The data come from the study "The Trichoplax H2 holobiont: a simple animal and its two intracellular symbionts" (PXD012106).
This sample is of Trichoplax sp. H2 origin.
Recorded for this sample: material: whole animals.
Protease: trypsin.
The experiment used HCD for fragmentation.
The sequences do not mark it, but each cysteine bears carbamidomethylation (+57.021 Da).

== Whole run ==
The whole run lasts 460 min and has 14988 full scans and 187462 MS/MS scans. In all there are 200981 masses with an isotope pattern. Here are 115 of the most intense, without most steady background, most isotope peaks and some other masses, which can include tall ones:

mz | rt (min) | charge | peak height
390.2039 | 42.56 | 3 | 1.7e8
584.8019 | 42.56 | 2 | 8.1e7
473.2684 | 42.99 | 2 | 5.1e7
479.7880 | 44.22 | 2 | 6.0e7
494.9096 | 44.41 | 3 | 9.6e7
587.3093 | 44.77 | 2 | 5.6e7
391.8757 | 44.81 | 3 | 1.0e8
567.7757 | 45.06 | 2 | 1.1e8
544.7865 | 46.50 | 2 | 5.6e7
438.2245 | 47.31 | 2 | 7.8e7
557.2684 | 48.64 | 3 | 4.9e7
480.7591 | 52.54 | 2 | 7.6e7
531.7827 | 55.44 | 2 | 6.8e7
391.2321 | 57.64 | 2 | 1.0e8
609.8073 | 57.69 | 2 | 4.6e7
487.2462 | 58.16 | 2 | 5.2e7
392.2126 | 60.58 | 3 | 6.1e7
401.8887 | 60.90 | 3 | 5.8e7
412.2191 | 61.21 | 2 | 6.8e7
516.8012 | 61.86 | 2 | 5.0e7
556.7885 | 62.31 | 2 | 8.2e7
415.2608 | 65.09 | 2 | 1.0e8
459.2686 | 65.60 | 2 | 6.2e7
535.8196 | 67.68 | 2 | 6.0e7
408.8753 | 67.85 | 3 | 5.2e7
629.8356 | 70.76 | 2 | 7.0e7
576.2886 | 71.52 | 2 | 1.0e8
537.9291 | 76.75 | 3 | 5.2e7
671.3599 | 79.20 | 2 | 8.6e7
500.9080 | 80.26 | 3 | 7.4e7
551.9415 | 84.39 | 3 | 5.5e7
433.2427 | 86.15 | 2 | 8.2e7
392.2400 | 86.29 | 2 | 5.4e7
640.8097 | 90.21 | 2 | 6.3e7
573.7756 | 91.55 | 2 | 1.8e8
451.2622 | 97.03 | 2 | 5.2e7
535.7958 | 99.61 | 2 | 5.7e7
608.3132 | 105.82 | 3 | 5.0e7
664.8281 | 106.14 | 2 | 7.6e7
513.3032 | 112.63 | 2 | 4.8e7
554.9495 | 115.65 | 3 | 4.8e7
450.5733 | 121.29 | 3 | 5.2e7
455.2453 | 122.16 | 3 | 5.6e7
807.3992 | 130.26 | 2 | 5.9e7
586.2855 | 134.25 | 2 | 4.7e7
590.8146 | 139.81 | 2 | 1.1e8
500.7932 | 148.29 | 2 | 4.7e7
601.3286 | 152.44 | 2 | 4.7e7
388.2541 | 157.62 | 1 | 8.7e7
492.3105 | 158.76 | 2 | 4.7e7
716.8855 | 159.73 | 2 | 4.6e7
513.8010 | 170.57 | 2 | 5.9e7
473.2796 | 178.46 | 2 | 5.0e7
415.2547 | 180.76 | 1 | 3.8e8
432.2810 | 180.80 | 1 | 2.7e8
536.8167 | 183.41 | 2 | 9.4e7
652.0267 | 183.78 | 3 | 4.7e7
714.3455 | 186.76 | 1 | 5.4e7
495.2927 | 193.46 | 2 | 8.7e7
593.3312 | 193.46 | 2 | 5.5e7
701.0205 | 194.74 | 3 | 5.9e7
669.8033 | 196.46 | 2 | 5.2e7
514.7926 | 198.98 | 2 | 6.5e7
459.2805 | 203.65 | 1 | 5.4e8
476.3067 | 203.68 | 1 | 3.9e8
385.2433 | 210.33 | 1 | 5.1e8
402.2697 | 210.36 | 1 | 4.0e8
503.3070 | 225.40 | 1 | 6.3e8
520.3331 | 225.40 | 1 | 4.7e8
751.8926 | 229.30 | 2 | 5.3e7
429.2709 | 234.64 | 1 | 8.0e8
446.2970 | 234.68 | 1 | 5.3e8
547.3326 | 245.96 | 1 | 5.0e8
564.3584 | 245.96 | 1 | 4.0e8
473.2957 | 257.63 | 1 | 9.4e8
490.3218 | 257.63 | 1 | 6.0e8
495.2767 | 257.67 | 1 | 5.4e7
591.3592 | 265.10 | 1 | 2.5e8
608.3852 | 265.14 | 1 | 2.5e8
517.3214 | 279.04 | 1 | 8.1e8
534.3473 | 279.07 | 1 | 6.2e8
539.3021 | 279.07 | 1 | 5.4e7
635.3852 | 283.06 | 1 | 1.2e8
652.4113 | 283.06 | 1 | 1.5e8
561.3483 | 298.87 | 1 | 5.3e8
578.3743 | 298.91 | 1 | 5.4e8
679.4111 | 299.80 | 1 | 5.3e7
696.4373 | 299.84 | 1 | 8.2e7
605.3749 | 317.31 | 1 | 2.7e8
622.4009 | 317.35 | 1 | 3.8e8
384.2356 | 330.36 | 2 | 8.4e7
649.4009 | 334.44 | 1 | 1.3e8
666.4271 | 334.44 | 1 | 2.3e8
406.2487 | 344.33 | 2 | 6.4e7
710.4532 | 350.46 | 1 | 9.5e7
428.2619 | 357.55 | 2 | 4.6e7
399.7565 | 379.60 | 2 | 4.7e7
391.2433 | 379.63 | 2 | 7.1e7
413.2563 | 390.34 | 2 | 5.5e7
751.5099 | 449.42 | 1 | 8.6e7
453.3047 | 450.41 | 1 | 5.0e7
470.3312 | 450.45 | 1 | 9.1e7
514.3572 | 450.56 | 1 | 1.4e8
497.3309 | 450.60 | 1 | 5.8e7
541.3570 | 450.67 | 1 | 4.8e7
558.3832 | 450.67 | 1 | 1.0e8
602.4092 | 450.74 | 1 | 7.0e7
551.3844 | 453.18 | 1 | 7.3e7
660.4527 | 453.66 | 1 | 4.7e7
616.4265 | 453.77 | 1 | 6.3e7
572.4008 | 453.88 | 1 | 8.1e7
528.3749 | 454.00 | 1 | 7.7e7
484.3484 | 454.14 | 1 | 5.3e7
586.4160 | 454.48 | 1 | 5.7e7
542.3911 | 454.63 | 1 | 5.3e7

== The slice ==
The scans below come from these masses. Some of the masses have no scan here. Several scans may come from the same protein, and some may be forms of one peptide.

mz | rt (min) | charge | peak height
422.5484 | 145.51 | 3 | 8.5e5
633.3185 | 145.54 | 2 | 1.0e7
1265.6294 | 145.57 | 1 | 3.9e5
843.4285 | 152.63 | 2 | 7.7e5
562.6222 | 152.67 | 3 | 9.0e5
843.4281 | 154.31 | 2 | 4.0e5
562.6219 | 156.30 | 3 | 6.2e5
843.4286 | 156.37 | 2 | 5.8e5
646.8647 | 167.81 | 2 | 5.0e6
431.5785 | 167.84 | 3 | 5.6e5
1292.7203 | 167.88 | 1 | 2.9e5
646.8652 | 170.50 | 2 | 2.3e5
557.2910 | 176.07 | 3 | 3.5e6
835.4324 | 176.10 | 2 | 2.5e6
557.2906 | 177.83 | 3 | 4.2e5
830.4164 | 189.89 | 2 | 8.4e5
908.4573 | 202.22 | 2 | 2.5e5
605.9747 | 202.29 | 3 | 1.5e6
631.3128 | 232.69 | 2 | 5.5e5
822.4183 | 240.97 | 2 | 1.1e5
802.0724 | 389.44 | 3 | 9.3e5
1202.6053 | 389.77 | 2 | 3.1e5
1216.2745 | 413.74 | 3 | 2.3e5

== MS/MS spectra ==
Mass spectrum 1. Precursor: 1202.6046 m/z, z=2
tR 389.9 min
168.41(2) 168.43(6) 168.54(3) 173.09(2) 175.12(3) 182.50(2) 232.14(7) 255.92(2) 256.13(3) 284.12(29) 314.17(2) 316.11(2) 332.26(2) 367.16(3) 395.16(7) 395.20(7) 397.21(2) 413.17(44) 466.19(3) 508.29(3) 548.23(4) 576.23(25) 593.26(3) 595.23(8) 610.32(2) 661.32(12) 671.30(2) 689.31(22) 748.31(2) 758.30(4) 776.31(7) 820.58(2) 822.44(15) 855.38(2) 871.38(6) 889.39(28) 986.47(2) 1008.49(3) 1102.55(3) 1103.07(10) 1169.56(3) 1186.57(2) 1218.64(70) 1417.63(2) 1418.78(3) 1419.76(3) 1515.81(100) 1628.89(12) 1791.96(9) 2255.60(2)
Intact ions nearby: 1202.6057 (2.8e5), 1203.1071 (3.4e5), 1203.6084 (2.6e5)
Shortlist:
1. EAPGEEYLPSIPIADSNLLYGR (99%)
Source protein: Probable glycerol kinase (TRIADDRAFT_20207, B3RIG4, Trichoplax adhaerens)
Peaks accounted for: y1 175.12, y2 232.14, y3 395.20, y4 508.29, y7 822.44, y11 1218.64, y13 1418.78, y14 1515.81, y15 1628.89, y16 1791.96, y20^2+ 1102.55, b7 776.31, b8 889.39, b11 1186.57, b5-H2O 466.19, b6-H2O 595.23, b7-H2O 758.30, b8-H2O 871.38, a2 173.09, a7 748.31, int PGE 284.12, int GEE 316.11, int PIAD 397.21, int PGEE 413.17, int PGEEY 576.23, int PGEEYL 689.31

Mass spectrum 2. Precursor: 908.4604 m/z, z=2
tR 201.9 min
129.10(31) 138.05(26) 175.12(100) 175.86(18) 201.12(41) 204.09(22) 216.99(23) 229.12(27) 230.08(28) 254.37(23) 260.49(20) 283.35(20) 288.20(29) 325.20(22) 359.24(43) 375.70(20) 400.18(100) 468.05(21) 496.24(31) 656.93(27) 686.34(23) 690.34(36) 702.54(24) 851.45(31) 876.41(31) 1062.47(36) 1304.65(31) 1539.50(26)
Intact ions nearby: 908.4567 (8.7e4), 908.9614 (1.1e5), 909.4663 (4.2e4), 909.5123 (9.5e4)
Shortlist:
1. DNLGIIKDAADSEDLAR (90%)
Source protein: Probable glycerol kinase (TRIADDRAFT_20207, B3RIG4, Trichoplax adhaerens)
Peaks accounted for: y1 175.12, y3 359.24, y6 690.34, y8 876.41, y10 1062.47, b2 230.08, b4 400.18, b5-NH3 496.24, b8-H2O 851.45, int DL-CO 201.12, int DL 229.12

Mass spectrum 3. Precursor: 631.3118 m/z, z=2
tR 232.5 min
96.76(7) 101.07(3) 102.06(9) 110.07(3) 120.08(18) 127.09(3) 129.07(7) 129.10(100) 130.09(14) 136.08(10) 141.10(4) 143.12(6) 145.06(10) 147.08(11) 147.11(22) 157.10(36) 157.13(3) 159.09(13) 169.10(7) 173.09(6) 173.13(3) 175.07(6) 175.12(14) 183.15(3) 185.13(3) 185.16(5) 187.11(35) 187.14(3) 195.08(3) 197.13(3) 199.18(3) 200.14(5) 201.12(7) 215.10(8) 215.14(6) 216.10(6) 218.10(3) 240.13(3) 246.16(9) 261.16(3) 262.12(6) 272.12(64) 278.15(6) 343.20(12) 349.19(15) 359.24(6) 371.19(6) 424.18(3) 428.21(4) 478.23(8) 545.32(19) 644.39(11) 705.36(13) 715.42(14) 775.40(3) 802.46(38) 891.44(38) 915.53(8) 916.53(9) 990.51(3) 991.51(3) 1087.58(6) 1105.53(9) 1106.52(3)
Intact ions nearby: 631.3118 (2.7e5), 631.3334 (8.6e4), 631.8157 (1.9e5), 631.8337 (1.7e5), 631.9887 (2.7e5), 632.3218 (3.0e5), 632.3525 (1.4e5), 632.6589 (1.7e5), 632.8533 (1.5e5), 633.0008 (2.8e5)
Shortlist:
1. GVDVWNLEAMK (90%)
Source protein: Probable glycerol kinase (TRIADDRAFT_20207, B3RIG4, Trichoplax adhaerens)
Peaks accounted for: y1 147.11, y2 278.15, y3 349.19, y4 478.23, y6 705.36, y7 891.44, y8 990.51, y9 1105.53, b2 157.10, b3 272.12, b4 371.19, y1-NH3 130.09, a2 129.10, a4 343.20, int VD-CO 187.11, int VD 215.10, int NLEA 428.21, Imm-E 102.06, Imm-W 159.09, y8 13C 991.51

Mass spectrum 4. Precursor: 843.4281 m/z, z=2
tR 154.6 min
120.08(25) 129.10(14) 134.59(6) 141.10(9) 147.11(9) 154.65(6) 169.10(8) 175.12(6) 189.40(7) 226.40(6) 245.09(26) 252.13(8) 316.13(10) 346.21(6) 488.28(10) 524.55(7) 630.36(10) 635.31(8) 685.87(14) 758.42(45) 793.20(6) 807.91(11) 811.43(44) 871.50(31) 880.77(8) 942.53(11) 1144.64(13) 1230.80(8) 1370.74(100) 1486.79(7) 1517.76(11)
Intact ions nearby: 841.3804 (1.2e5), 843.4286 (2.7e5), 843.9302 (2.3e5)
Shortlist:
1. APM(ox)PETTALGAAAAAGAAK (99%)
Source protein: Probable glycerol kinase (TRIADDRAFT_20207, B3RIG4, Trichoplax adhaerens)
Peaks accounted for: y1 147.11, y4 346.21, y6 488.28, y8 630.36, y10 758.42, y11 871.50, y12 942.53, y14 1144.64, y16 1370.74, y16^2+ 685.87, y17 1517.76, y18^2+ 807.91, b2 169.10, b3 316.13, y1-H2O 129.10, b3-CH4SO 252.13, a2 141.10, precursor-CH4SO^2+ 811.43, int PM(ox) 245.09

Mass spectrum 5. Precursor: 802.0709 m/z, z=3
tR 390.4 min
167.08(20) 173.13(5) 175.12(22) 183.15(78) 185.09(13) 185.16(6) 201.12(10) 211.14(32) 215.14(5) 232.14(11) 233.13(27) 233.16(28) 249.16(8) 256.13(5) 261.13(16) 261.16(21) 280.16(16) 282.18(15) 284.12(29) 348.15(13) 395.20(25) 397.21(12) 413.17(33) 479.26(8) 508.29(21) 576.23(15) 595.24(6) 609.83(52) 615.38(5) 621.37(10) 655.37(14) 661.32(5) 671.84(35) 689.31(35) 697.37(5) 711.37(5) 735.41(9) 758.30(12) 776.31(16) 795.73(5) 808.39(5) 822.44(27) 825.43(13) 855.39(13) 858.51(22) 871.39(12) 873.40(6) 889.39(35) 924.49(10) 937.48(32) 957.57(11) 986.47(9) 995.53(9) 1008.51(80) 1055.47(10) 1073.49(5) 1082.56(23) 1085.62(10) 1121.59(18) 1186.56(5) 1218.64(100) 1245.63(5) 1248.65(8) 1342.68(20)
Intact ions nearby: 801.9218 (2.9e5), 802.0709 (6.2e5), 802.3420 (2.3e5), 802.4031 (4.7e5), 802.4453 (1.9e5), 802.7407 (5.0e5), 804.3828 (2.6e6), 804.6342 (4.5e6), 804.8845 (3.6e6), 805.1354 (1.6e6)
The same neutral mass as scan 1, in a different charge state and at about the same time. The peaks in common include that scan's b8, b11, y1, y2, y3, y4, y7 and y11.
Shortlist:
1. EAPGEEYLPSIPIADSNLLYGR (99%)
Source protein: Probable glycerol kinase (TRIADDRAFT_20207, B3RIG4, Trichoplax adhaerens)
Peaks accounted for: y1 175.12, y2 232.14, y3 395.20, y4 508.29, y5 621.37, y6 735.41, y7 822.44, y8 937.48, y9 1008.51, y10 1121.59, y11 1218.64, y11^2+ 609.83, b7 776.31, b8 889.39, b11 1186.56, b6-H2O 595.24, b7-H2O 758.30, b8-H2O 871.39, b10-H2O 1055.47, int PS-H2O 167.08, int SI-CO 173.13, int LP-CO 183.15, int PS 185.09, int SI 201.12, int LP 211.14, int PIA 282.18, int PGE 284.12, int PIAD 397.21, int PGEE 413.17, int PGEEY 576.23, int PGEEYL 689.31

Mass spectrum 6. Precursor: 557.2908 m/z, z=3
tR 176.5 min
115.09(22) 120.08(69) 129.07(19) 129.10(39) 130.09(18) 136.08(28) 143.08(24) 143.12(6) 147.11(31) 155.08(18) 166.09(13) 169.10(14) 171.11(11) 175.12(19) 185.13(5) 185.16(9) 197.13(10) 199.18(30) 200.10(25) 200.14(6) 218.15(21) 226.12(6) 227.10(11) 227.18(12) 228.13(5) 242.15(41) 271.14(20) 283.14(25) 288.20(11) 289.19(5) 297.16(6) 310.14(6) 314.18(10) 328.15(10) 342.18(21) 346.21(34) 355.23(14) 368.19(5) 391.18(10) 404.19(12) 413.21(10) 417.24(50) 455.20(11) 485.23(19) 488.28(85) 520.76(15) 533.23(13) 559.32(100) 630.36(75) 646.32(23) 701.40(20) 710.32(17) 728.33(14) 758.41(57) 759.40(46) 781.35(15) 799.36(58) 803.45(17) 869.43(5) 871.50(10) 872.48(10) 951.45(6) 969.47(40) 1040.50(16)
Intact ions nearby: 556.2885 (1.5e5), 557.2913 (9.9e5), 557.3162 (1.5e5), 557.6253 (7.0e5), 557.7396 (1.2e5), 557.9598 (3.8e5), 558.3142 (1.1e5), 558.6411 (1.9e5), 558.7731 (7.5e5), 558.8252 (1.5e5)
Relative to scan 4, this peptide measures about 15.99 Da lighter. Recurring here: that scan's b2, y1, y4, y6, y8, y10 and y11.
Shortlist:
1. APMPETTALGAAAAAGAAK (99%)
Source protein: Probable glycerol kinase (TRIADDRAFT_20207, B3RIG4, Trichoplax adhaerens)
Peaks accounted for: y1 147.11, y2 218.15, y3 289.19, y4 346.21, y5 417.24, y6 488.28, y7 559.32, y8 630.36, y9 701.40, y10 758.41, y11 871.50, b2 169.10, b7 728.33, b8 799.36, b10 969.47, b11 1040.50, y1-H2O 129.10, y1-NH3 130.09, y2-H2O 200.14, b7-H2O 710.32, b8-H2O 781.35, b10-H2O 951.45, int AA-CO 115.09, int GA 129.07, int AA 143.08, int LG-CO 143.12, int LG 171.11, int AL 185.13, int GAA 200.10, int PE 227.10, int ALG 242.15, int GAAA 271.14, int PET-H2O 310.14, int PET 328.15, int PMPE 455.20

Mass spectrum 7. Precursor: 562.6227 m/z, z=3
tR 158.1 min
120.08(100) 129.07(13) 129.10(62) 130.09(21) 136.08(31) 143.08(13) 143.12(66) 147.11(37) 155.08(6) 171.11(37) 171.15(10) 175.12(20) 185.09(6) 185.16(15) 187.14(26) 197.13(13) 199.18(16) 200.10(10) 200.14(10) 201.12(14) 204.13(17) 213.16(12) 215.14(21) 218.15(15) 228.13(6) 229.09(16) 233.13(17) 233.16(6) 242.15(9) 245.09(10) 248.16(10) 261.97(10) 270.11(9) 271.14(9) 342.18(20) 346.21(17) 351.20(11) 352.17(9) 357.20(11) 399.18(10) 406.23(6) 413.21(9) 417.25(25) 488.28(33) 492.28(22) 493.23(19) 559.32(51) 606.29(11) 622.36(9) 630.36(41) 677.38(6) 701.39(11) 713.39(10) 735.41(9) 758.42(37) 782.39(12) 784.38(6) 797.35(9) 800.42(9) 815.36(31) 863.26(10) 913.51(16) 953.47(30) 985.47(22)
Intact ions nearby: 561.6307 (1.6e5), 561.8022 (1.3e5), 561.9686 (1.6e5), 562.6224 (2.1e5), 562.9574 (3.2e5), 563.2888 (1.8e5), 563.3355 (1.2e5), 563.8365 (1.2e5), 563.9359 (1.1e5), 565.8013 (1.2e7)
The same neutral mass as scan 4, at another charge, but 3 min later. The peaks in common include that scan's y1, y4, y6, y8 and y10.
Shortlist:
1. APM(ox)PETTALGAAAAAGAAK (98%)
Source protein: Probable glycerol kinase (TRIADDRAFT_20207, B3RIG4, Trichoplax adhaerens)
Peaks accounted for: y1 147.11, y2 218.15, y4 346.21, y5 417.25, y6 488.28, y7 559.32, y8 630.36, y9 701.39, y9^2+ 351.20, y10 758.42, b8 815.36, b10 985.47, y1-H2O 129.10, y1-NH3 130.09, y2-H2O 200.14, y2-NH3 201.12, b8-H2O 797.35, int GAA 200.10, int ALG 242.15, int GAAA 271.14

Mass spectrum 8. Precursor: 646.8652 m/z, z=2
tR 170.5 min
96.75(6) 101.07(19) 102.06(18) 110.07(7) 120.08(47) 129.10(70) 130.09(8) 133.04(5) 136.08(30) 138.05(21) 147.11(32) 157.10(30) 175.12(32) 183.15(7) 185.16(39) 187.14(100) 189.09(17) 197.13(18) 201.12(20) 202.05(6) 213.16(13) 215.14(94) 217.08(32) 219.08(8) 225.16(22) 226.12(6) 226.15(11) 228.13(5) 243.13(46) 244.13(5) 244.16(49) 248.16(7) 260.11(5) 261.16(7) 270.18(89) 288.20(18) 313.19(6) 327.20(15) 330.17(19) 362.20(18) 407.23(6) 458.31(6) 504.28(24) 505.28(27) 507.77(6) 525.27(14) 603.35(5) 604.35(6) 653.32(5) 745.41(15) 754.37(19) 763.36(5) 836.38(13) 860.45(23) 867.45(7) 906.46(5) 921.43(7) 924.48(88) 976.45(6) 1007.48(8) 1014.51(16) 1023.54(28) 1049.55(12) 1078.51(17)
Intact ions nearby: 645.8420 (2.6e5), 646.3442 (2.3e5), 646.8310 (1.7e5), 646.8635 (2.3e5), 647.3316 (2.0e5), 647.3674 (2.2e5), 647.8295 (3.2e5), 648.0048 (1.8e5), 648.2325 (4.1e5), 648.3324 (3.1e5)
Shortlist:
1. GVIVGLTQYTNK (99%)
Source protein: Probable glycerol kinase (TRIADDRAFT_20207, B3RIG4, Trichoplax adhaerens)
Peaks accounted for: y1 147.11, y2 261.16, y3 362.20, y4 525.27, y5 653.32, y6 754.37, y7 867.45, y8 924.48, y9 1023.54, b2 157.10, b3 270.18, y1-NH3 130.09, a2 129.10, Imm-Q 101.07, Imm-Y 136.08

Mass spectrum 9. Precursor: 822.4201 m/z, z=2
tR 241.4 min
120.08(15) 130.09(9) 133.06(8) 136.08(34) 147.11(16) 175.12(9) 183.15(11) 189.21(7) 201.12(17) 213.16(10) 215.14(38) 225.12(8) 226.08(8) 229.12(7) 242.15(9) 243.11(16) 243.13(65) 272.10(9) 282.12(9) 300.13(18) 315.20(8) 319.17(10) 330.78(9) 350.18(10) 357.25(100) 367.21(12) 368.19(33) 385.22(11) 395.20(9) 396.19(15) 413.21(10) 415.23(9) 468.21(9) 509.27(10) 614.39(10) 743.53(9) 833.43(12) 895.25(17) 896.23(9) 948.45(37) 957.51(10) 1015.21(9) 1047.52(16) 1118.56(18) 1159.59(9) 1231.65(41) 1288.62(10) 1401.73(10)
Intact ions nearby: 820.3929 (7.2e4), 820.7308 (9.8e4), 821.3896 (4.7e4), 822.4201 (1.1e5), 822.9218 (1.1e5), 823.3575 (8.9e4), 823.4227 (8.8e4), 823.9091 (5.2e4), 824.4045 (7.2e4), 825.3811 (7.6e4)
Shortlist:
1. ELLEAMNNDSGIPLK (99%)
Source protein: Probable glycerol kinase (TRIADDRAFT_20207, B3RIG4, Trichoplax adhaerens)
Peaks accounted for: y1 147.11, y3 357.25, y6 614.39, y12 1288.62, b2 243.13, y1-NH3 130.09, b2-H2O 225.12, a2 215.14

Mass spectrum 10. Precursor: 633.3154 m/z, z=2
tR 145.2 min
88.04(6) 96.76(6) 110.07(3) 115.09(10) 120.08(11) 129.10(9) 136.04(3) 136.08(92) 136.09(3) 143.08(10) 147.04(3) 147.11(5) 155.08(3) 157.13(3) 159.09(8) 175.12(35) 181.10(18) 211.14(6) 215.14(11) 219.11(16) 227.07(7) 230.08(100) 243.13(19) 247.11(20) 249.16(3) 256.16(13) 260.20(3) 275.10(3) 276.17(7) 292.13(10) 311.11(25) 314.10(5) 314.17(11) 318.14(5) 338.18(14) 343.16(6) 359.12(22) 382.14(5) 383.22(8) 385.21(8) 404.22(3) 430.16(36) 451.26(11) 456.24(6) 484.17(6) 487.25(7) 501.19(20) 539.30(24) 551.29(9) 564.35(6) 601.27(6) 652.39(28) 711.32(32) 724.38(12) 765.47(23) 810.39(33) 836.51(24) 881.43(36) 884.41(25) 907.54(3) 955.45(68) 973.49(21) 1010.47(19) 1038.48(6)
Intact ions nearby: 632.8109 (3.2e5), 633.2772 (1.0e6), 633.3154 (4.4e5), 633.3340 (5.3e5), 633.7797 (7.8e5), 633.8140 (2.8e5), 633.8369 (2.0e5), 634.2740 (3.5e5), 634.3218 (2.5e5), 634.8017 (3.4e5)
Shortlist:
1. AAIEAVCFQTR (90%)
Source protein: Probable glycerol kinase (TRIADDRAFT_20207, B3RIG4, Trichoplax adhaerens)
Peaks accounted for: y1 175.12, y2 276.17, y3 404.22, y4 551.29, y5 711.32, y6 810.39, y7 881.43, y8 1010.47, b2 143.08, b3 256.16, b4 385.21, b5 456.24, a2 115.09, int AIE 314.17, Imm-F 120.08
Apparently also in the isolation window: YM(ox)ACCLLYR, charge 2, m/z 633.28; its peaks: b2 311.11, y2 338.18, b3 382.14, y3 451.26, y4 564.35, y5 724.38, y6 884.41, y7 955.45

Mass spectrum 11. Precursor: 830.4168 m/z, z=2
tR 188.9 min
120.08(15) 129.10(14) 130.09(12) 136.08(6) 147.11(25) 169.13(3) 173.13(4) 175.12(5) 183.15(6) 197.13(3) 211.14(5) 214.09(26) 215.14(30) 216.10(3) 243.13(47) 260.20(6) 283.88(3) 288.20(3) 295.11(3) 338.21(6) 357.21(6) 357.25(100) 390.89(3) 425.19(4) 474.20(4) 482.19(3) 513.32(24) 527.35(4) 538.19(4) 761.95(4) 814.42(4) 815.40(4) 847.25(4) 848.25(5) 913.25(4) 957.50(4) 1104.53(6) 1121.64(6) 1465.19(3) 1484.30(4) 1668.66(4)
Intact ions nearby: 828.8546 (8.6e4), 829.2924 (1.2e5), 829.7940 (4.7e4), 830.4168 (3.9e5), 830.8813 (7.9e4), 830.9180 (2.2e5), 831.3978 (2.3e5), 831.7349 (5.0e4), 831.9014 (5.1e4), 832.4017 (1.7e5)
Compared with scan 9, this peptide measures about 15.99 Da heavier. Shared peaks include scan 9's b2, y1 and y3.
Shortlist:
1. ELLEAM(ox)NNDSGIPLK (99%)
Source protein: Probable glycerol kinase (TRIADDRAFT_20207, B3RIG4, Trichoplax adhaerens)
Peaks accounted for: y1 147.11, y2 260.20, y3 357.25, y5 527.35, y9 957.50, y10 1104.53, b2 243.13, y1-H2O 129.10, y1-NH3 130.09, b3-H2O 338.21, a2 215.14, int IP-CO 183.15, int IP 211.14

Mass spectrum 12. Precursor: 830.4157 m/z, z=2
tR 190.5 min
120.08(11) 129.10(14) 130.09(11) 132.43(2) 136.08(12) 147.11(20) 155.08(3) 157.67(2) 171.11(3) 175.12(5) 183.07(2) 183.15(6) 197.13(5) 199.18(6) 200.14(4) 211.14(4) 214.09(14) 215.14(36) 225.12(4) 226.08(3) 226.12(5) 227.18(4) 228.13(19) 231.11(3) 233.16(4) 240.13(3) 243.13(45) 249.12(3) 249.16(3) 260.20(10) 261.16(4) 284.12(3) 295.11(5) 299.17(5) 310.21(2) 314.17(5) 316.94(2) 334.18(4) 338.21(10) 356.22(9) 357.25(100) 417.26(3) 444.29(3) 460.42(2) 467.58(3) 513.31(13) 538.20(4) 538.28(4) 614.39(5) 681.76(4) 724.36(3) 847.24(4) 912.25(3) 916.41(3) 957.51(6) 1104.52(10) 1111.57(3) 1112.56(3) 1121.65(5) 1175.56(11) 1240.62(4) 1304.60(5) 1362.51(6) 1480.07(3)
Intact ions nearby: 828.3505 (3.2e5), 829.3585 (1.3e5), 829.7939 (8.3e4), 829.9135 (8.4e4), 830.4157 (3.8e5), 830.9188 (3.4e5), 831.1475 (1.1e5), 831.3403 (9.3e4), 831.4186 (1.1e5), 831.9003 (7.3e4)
Same precursor as scan 11, but 2 min later. The peaks in common include scan 11's b2, y1, y2, y3 and y10.
Shortlist:
1. ELLEAM(ox)NNDSGIPLK (99%)
Source protein: Probable glycerol kinase (TRIADDRAFT_20207, B3RIG4, Trichoplax adhaerens)
Peaks accounted for: y1 147.11, y2 260.20, y3 357.25, y6 614.39, y10 1104.52, y11 1175.56, y12 1304.60, b2 243.13, b3 356.22, y1-H2O 129.10, y1-NH3 130.09, y11-CH4SO 1111.57, y12-CH4SO 1240.62, b2-H2O 225.12, b3-H2O 338.21, b5-H2O 538.28, a2 215.14, int GI 171.11, int IP-CO 183.15, int LL-CO 199.18, int IP 211.14, int LL 227.18, int LEA 314.17

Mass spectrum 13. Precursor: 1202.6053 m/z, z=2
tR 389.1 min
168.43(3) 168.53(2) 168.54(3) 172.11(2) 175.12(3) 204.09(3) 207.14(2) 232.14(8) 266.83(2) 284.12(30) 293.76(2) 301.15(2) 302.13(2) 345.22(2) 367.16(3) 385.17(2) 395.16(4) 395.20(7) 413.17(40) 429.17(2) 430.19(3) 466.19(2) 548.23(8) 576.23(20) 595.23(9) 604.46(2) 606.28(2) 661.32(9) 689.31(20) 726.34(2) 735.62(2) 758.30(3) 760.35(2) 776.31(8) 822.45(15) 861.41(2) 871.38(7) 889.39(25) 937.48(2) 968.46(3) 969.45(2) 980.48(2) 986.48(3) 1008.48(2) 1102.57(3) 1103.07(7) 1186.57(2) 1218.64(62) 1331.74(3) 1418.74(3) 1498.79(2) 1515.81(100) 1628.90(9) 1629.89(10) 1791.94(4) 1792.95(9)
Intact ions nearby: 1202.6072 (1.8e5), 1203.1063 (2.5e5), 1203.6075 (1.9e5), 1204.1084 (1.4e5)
Same precursor as scan 1. The peaks in common include that scan's y2, y3, y7, y11, y14, y15, y16 and y20^2+.
Shortlist:
1. EAPGEEYLPSIPIADSNLLYGR (99%)
Source protein: Probable glycerol kinase (TRIADDRAFT_20207, B3RIG4, Trichoplax adhaerens)
Peaks accounted for: y1 175.12, y2 232.14, y3 395.20, y7 822.45, y8 937.48, y11 1218.64, y12 1331.74, y13 1418.74, y14 1515.81, y15 1628.90, y16 1791.94, y20^2+ 1102.57, b7 776.31, b8 889.39, b11 1186.57, y14-NH3 1498.79, b5-H2O 466.19, b6-H2O 595.23, b7-H2O 758.30, b8-H2O 871.38, int PGE 284.12, int PGEE 413.17, int DSNL 430.19, int PGEEY 576.23, int PGEEYL 689.31, y20^2+ 13C 1103.07, y15 13C 1629.89

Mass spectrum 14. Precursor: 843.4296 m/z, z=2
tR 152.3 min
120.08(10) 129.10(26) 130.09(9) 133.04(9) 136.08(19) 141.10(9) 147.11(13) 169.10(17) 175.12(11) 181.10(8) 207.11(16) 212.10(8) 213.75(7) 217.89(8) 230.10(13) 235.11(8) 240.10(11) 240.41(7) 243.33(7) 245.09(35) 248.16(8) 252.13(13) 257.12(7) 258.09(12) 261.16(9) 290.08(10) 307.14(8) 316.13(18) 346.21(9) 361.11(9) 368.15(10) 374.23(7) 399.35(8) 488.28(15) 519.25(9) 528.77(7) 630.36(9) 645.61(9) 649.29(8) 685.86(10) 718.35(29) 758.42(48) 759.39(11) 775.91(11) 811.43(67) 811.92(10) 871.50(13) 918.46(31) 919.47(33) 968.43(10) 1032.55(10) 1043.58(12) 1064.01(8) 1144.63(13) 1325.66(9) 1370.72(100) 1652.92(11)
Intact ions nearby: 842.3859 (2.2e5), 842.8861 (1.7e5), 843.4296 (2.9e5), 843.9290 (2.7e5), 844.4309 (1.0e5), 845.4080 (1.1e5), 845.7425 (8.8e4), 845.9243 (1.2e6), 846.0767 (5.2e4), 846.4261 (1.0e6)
The same neutral mass as scan 7, in a different charge state, but 6 min earlier. The peaks in common include scan 7's y1, y4, y6, y8 and y10.
Shortlist:
1. APM(ox)PETTALGAAAAAGAAK (99%)
Source protein: Probable glycerol kinase (TRIADDRAFT_20207, B3RIG4, Trichoplax adhaerens)
Peaks accounted for: y1 147.11, y4 346.21, y6 488.28, y8 630.36, y10 758.42, y11 871.50, y13 1043.58, y14 1144.63, y16 1370.72, y16^2+ 685.86, y17^2+ 759.39, b2 169.10, b3 316.13, y1-H2O 129.10, y1-NH3 130.09, b3-CH4SO 252.13, a2 141.10

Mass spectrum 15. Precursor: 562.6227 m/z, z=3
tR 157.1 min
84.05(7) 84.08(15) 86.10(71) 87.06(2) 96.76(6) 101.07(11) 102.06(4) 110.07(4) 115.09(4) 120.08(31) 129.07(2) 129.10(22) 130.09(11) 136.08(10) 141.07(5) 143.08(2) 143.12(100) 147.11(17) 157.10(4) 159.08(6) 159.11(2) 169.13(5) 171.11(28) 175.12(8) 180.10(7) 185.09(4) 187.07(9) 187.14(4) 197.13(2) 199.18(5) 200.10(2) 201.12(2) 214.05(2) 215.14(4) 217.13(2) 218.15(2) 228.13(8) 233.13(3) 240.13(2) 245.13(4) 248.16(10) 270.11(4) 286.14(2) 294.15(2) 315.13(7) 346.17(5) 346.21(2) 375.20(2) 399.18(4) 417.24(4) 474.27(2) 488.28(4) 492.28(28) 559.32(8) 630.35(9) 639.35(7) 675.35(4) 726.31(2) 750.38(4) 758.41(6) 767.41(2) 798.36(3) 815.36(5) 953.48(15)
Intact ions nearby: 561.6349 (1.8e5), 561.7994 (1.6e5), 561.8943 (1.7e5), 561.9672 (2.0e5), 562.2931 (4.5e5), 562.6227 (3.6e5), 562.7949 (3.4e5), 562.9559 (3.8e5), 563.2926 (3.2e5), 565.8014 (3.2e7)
The same precursor as scan 7. The peaks in common include scan 7's y1, y2, y4, y5, y6, y7, y8 and y10.
Shortlist:
1. APM(ox)PETTALGAAAAAGAAK (99%)
Source protein: Probable glycerol kinase (TRIADDRAFT_20207, B3RIG4, Trichoplax adhaerens)
Peaks accounted for: y1 147.11, y2 218.15, y4 346.21, y5 417.24, y6 488.28, y7 559.32, y8 630.35, y10 758.41, b8 815.36, y1-H2O 129.10, y1-NH3 130.09, y2-NH3 201.12, y17-H2O^2+ 750.38, b7-H2O 726.31, int GAA 200.10, Imm-E-H2O 84.05, Imm-K-NH3 84.08, Imm-L/I 86.10, Imm-E 102.06

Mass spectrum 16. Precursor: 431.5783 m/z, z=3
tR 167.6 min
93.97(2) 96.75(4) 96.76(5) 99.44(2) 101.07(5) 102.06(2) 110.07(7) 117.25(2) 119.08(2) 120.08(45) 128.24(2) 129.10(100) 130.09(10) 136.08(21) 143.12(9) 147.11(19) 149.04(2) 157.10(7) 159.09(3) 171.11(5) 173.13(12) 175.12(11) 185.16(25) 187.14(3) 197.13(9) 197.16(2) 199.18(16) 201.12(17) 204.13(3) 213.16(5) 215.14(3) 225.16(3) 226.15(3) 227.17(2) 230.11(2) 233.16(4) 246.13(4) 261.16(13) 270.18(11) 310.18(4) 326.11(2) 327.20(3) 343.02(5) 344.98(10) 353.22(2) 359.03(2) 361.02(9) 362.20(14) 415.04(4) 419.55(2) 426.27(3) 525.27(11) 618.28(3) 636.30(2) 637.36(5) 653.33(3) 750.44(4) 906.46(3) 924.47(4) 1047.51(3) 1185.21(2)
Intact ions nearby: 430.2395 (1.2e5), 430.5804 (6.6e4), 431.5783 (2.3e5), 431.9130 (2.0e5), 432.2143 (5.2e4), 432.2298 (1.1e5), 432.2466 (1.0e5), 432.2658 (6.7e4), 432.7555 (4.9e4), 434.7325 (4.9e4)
The same neutral mass as scan 8, at another charge, but 3 min earlier. The peaks in common include that scan's b2, b3, y1, y2, y3, y4, y5 and y8.
Shortlist:
1. GVIVGLTQYTNK (99%)
Source protein: Probable glycerol kinase (TRIADDRAFT_20207, B3RIG4, Trichoplax adhaerens)
Peaks accounted for: y1 147.11, y2 261.16, y3 362.20, y4 525.27, y5 653.33, y8 924.47, b2 157.10, b3 270.18, b5 426.27, y1-NH3 130.09, y5-NH3 636.30, y8-H2O 906.46, a2 129.10, int GL-CO 143.12, int GL 171.11, int VI-CO 185.16, int LT-CO 187.14, int LT-H2O 197.13, int VI 213.16, int LT 215.14, int TQ 230.11, Imm-Q 101.07, Imm-Y 136.08

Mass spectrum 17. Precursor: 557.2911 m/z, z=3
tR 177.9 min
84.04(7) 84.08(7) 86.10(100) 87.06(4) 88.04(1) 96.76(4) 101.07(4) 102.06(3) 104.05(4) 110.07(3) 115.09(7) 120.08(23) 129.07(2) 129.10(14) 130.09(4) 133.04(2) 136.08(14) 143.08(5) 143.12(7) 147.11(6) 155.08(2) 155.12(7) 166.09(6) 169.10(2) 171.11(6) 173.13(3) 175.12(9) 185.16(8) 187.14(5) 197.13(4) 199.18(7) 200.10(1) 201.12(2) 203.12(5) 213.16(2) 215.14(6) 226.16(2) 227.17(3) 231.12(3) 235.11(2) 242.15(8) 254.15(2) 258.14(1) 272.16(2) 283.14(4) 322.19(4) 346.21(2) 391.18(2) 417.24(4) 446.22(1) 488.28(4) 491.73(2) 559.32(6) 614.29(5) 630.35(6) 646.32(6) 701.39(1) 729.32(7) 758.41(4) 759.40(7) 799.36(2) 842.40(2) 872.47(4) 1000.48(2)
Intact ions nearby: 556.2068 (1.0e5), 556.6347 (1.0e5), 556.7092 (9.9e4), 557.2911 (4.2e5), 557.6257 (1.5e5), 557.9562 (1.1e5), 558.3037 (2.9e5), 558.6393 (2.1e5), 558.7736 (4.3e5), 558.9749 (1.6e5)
The same precursor as scan 6. Shared peaks include scan 6's y1, y4, y5, y6, y7, y8, y9 and y10.
Shortlist:
1. APMPETTALGAAAAAGAAK (99%)
Source protein: Probable glycerol kinase (TRIADDRAFT_20207, B3RIG4, Trichoplax adhaerens)
Peaks accounted for: y1 147.11, y4 346.21, y5 417.24, y6 488.28, y7 559.32, y8 630.35, y9 701.39, y10 758.41, b2 169.10, b8 799.36, y1-H2O 129.10, y1-NH3 130.09, y2-NH3 201.12, y3-NH3 272.16, int GAA 200.10, int ALG 242.15, Imm-E-H2O 84.04, Imm-K-NH3 84.08, Imm-L/I 86.10, Imm-E 102.06, Imm-M 104.05

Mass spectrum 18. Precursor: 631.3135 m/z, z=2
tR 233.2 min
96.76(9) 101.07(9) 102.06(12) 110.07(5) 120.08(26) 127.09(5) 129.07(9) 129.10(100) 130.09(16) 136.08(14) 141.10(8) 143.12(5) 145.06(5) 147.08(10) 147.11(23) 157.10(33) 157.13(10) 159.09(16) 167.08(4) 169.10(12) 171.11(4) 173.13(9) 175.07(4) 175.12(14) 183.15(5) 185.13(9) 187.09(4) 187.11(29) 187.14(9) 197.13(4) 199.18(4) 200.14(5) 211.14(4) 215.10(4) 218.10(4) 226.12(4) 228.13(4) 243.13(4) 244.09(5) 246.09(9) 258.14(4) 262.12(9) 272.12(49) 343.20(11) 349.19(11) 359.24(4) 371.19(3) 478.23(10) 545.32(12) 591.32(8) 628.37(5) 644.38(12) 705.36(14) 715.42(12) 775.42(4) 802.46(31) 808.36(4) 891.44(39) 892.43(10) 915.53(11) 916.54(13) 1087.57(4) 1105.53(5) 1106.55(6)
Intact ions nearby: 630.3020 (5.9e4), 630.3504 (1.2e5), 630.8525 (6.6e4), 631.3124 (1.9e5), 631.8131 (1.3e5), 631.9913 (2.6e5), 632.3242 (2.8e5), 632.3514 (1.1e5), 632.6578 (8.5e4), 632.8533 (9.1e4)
Same precursor as scan 3. Recurring here: that scan's b3, b4, y1, y3, y4, y6, y7 and y9.
Shortlist:
1. GVDVWNLEAMK (99%)
Source protein: Probable glycerol kinase (TRIADDRAFT_20207, B3RIG4, Trichoplax adhaerens)
Peaks accounted for: y1 147.11, y3 349.19, y4 478.23, y5 591.32, y6 705.36, y7 891.44, y9 1105.53, b2 157.10, b3 272.12, b4 371.19, y1-NH3 130.09, a2 129.10, a4 343.20, int VD-CO 187.11, int NL-CO 200.14, int VD 215.10, int NL 228.13, int LE 243.13, Imm-E 102.06, Imm-W 159.09

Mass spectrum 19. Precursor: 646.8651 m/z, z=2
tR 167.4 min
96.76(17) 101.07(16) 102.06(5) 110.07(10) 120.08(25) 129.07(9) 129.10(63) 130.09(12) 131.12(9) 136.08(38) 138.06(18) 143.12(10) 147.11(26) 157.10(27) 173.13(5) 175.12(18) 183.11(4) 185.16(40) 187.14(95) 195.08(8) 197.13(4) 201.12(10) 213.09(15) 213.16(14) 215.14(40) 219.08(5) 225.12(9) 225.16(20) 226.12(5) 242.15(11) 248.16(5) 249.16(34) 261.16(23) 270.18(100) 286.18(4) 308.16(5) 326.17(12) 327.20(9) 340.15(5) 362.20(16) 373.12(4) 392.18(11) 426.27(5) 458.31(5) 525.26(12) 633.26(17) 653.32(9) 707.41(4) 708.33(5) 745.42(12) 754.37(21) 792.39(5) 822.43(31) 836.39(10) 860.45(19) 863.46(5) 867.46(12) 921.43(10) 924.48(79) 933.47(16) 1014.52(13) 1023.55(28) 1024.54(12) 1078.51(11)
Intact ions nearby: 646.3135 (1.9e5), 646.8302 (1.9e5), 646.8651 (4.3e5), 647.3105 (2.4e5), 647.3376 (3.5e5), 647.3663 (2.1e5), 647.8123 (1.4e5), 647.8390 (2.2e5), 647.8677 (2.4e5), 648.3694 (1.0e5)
The same precursor as scan 8, but 3 min earlier. Recurring here: that scan's y2, y3, y4, y5, y6, y7, y8 and y9.
Shortlist:
1. GVIVGLTQYTNK (99%)
Source protein: Probable glycerol kinase (TRIADDRAFT_20207, B3RIG4, Trichoplax adhaerens)
Peaks accounted for: y1 147.11, y2 261.16, y3 362.20, y4 525.26, y5 653.32, y6 754.37, y7 867.46, y8 924.48, y9 1023.55, b2 157.10, b3 270.18, b5 426.27, y1-NH3 130.09, a2 129.10, int VI-CO 185.16, int LT-CO 187.14, int LT-H2O 197.13, int VI 213.16, int LT 215.14, Imm-Q 101.07, Imm-Y 136.08

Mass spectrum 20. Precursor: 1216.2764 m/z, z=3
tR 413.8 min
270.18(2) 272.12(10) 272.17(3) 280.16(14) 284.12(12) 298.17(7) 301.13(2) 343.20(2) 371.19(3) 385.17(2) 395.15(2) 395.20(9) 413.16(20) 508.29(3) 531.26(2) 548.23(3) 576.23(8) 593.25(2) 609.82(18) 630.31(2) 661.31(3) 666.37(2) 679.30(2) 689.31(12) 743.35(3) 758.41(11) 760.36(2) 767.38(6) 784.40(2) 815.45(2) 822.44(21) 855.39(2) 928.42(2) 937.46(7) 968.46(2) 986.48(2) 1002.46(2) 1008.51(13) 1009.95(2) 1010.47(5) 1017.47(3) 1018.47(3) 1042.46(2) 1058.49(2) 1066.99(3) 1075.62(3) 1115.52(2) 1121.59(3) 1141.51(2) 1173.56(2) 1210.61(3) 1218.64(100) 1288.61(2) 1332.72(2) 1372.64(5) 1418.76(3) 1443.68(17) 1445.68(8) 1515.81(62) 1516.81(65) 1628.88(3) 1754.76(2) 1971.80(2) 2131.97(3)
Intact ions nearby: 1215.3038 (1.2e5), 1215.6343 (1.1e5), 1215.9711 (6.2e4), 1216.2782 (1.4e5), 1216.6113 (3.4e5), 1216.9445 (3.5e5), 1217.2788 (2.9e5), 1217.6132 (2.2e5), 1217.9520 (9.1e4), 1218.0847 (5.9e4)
Relative to scan 13, the neutral mass is about 1242.61 Da heavier. Shared peaks include that scan's y3, y7, y8, y11, y13, y14 and y15. Moved by the same mass: scan 13's b8 to 2131.97 (b19 here).
Shortlist:
1. GVDVWNLEAMKEAPGEEYLPSIPIADSNLLYGR (99%)
Source protein: Probable glycerol kinase (TRIADDRAFT_20207, B3RIG4, Trichoplax adhaerens)
Peaks accounted for: y3 395.20, y4 508.29, y7 822.44, y8 937.46, y9 1008.51, y10 1121.59, y11 1218.64, y11^2+ 609.82, y12^2+ 666.37, y13 1418.76, y14 1515.81, y14^2+ 758.41, y15 1628.88, b3 272.12, b4 371.19, b7 784.40, b10 1115.52, b12 1372.64, b13 1443.68, b17^2+ 928.42, b18^2+ 1009.95, b19 2131.97, b7-NH3 767.38, b16-NH3^2+ 855.39, a4 343.20, precursor-NH3^3+ 1210.61, int LPS-H2O 280.16, int PGE 284.12, int LPS 298.17, int WN 301.13, int PGEE 413.16, int PGEEY 576.23, int PGEEYL 689.31, y14 13C 1516.81

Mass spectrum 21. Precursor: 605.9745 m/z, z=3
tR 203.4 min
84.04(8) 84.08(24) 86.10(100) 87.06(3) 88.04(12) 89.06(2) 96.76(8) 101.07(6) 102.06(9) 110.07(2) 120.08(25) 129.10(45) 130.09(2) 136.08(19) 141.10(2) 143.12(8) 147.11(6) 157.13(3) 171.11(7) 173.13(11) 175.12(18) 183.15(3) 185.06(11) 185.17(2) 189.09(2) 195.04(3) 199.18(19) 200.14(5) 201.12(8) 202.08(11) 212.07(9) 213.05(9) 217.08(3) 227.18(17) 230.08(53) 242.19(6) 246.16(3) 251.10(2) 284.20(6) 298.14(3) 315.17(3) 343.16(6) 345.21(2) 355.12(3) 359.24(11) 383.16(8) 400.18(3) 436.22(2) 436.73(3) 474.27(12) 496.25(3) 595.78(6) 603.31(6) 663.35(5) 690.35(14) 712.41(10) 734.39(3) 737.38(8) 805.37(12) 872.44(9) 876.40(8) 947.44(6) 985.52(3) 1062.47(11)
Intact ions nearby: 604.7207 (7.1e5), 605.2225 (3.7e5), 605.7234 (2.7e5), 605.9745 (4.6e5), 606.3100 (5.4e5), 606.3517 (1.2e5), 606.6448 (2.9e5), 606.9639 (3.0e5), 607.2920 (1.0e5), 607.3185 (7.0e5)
The same neutral mass as scan 2, at another charge, but 2 min later. Shared peaks include that scan's b2, b4, y1, y3, y6, y8 and y10.
Shortlist:
1. DNLGIIKDAADSEDLAR (99%)
Source protein: Probable glycerol kinase (TRIADDRAFT_20207, B3RIG4, Trichoplax adhaerens)
Peaks accounted for: y1 175.12, y2 246.16, y3 359.24, y4 474.27, y5 603.31, y6 690.35, y7 805.37, y8 876.40, y9 947.44, y10 1062.47, y11^2+ 595.78, y14^2+ 737.38, b2 230.08, b3 343.16, b4 400.18, b2-H2O 212.07, b2-NH3 213.05, b4-NH3 383.16, b5-NH3 496.25, a1 88.04, a2 202.08, a3 315.17, int LG-CO 143.12, int LG 171.11, int SE-CO 189.09, int II-CO 199.18, int SE 217.08, int II 227.18, int IK 242.19, int LGI 284.20, Imm-E-H2O 84.04, Imm-K-NH3 84.08, Imm-L/I 86.10, Imm-N 87.06, Imm-E 102.06

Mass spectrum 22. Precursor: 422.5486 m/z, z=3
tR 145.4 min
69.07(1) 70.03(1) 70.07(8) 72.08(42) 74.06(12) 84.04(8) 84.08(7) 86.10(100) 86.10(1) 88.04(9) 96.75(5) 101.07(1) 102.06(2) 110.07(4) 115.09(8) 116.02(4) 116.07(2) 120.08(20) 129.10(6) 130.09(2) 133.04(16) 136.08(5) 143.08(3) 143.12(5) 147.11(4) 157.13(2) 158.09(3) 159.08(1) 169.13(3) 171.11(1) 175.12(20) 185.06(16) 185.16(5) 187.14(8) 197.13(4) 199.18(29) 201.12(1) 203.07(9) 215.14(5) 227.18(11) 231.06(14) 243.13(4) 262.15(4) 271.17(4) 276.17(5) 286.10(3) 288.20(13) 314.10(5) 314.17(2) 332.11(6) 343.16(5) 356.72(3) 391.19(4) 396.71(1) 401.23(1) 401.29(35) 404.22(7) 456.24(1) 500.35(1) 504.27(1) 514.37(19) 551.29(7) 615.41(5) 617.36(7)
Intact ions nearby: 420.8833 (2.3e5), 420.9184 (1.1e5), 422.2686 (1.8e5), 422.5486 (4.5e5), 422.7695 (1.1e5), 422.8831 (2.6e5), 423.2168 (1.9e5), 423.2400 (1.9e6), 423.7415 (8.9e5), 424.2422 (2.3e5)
The same neutral mass as scan 10, in a different charge state and at about the same time. The peaks in common include that scan's b2, b5, y1, y2, y3 and y4.
Shortlist:
1. AAIEAVCFQTR (80%)
Source protein: Probable glycerol kinase (TRIADDRAFT_20207, B3RIG4, Trichoplax adhaerens), if the peptide is right
Peaks accounted for: y1 175.12, y2 276.17, y3 404.22, y4 551.29, b2 143.08, b5 456.24, y1-NH3 158.09, a2 115.09, int AIE 314.17, Imm-V 72.08, Imm-T 74.06, Imm-E-H2O 84.04, Imm-L/I 86.10, Imm-Q 101.07, Imm-E 102.06, Imm-F 120.08, Imm-C(cam) 133.04
Apparently also in the isolation window: DDTLILR, charge 2, m/z 423.24; its peaks: b2 231.06, y2 288.20, b3 332.11, y3 401.29, y4 514.37, y5 615.41

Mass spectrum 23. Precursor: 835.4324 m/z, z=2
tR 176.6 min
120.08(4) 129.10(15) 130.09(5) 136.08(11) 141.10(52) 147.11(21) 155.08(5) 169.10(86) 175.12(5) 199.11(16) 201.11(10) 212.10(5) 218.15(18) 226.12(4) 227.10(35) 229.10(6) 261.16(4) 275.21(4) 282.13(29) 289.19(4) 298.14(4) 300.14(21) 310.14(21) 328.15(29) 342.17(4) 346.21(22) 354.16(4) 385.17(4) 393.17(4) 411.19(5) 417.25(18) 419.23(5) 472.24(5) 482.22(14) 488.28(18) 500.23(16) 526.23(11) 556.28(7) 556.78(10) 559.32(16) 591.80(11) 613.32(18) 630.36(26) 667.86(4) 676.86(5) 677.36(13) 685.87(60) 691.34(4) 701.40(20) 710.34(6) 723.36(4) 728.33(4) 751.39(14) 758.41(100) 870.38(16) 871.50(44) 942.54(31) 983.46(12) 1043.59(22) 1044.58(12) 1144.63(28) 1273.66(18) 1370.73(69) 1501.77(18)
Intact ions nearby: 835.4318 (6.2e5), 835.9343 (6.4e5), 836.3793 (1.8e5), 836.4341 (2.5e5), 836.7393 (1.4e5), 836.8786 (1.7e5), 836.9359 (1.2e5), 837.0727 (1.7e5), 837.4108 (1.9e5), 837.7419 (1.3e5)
The same neutral mass as scan 6, in a different charge state and at about the same time. Recurring here: that scan's y4, y5, y6, y7, y8, y9, y10 and y11.
Shortlist:
1. APMPETTALGAAAAAGAAK (99%)
Source protein: Probable glycerol kinase (TRIADDRAFT_20207, B3RIG4, Trichoplax adhaerens)
Peaks accounted for: y1 147.11, y2 218.15, y3 289.19, y4 346.21, y5 417.25, y6 488.28, y7 559.32, y8 630.36, y9 701.40, y10 758.41, y11 871.50, y12 942.54, y13 1043.59, y14 1144.63, y16 1370.73, y16^2+ 685.87, y17 1501.77, y17^2+ 751.39, b2 169.10, b3 300.14, b5 526.23, b7 728.33, y1-H2O 129.10, y1-NH3 130.09, y16-H2O^2+ 676.86, y16-NH3^2+ 677.36, b3-H2O 282.13, a2 141.10, int PE-CO 199.11, int PM-CO 201.11, int PE 227.10, int PM 229.10, int PET-H2O 310.14, int PET 328.15, int PETTA 500.23, int PETTAL 613.32
Apparently also in the isolation window: GGITDNMLCAGYSAGGK, charge 2, m/z 836.38; its peaks: y3 261.16, y5 419.23, y9 870.38, y10 983.46

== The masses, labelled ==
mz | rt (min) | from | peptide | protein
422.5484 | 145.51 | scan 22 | AAIEAVCFQTR (uncertain) | Probable glycerol kinase (B3RIG4), if the peptide is right
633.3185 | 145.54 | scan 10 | AAIEAVCFQTR | Probable glycerol kinase (B3RIG4)
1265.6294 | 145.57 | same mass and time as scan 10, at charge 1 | AAIEAVCFQTR | Probable glycerol kinase (B3RIG4)
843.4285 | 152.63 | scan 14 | APM(ox)PETTALGAAAAAGAAK | Probable glycerol kinase (B3RIG4)
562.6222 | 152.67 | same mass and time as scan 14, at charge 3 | APM(ox)PETTALGAAAAAGAAK | Probable glycerol kinase (B3RIG4)
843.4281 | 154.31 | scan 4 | APM(ox)PETTALGAAAAAGAAK | Probable glycerol kinase (B3RIG4)
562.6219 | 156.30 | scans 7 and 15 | APM(ox)PETTALGAAAAAGAAK | Probable glycerol kinase (B3RIG4)
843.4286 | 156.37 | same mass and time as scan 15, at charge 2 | APM(ox)PETTALGAAAAAGAAK | Probable glycerol kinase (B3RIG4)
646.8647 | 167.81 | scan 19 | GVIVGLTQYTNK | Probable glycerol kinase (B3RIG4)
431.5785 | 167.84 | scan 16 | GVIVGLTQYTNK | Probable glycerol kinase (B3RIG4)
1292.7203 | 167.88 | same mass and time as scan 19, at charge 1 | GVIVGLTQYTNK | Probable glycerol kinase (B3RIG4)
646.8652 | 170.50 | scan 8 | GVIVGLTQYTNK | Probable glycerol kinase (B3RIG4)
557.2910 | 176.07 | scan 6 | APMPETTALGAAAAAGAAK | Probable glycerol kinase (B3RIG4)
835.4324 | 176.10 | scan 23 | APMPETTALGAAAAAGAAK | Probable glycerol kinase (B3RIG4)
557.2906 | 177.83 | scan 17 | APMPETTALGAAAAAGAAK | Probable glycerol kinase (B3RIG4)
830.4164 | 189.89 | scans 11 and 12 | ELLEAM(ox)NNDSGIPLK | Probable glycerol kinase (B3RIG4)
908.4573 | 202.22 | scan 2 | DNLGIIKDAADSEDLAR | Probable glycerol kinase (B3RIG4)
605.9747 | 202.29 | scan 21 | DNLGIIKDAADSEDLAR | Probable glycerol kinase (B3RIG4)
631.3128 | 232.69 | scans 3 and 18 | GVDVWNLEAMK | Probable glycerol kinase (B3RIG4)
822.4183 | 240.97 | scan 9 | ELLEAMNNDSGIPLK | Probable glycerol kinase (B3RIG4)
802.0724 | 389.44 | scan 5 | EAPGEEYLPSIPIADSNLLYGR | Probable glycerol kinase (B3RIG4)
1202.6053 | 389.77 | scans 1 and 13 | EAPGEEYLPSIPIADSNLLYGR | Probable glycerol kinase (B3RIG4)
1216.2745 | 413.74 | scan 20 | GVDVWNLEAMKEAPGEEYLPSIPIADSNLLYGR | Probable glycerol kinase (B3RIG4)

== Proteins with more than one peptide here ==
- Scans 1, 2, 3, 4, 5, 6, 7, 8, 9, 10, 11, 12, 13, 14, 15, 16, 17, 18, 19, 20, 21 and 23: 8 peptides of Probable glycerol kinase (TRIADDRAFT_20207, B3RIG4, Trichoplax adhaerens). These scans cover residues 331-347, 375-386, 392-417 and 446-497 of its 515 residues. Scan 22 may belong here too.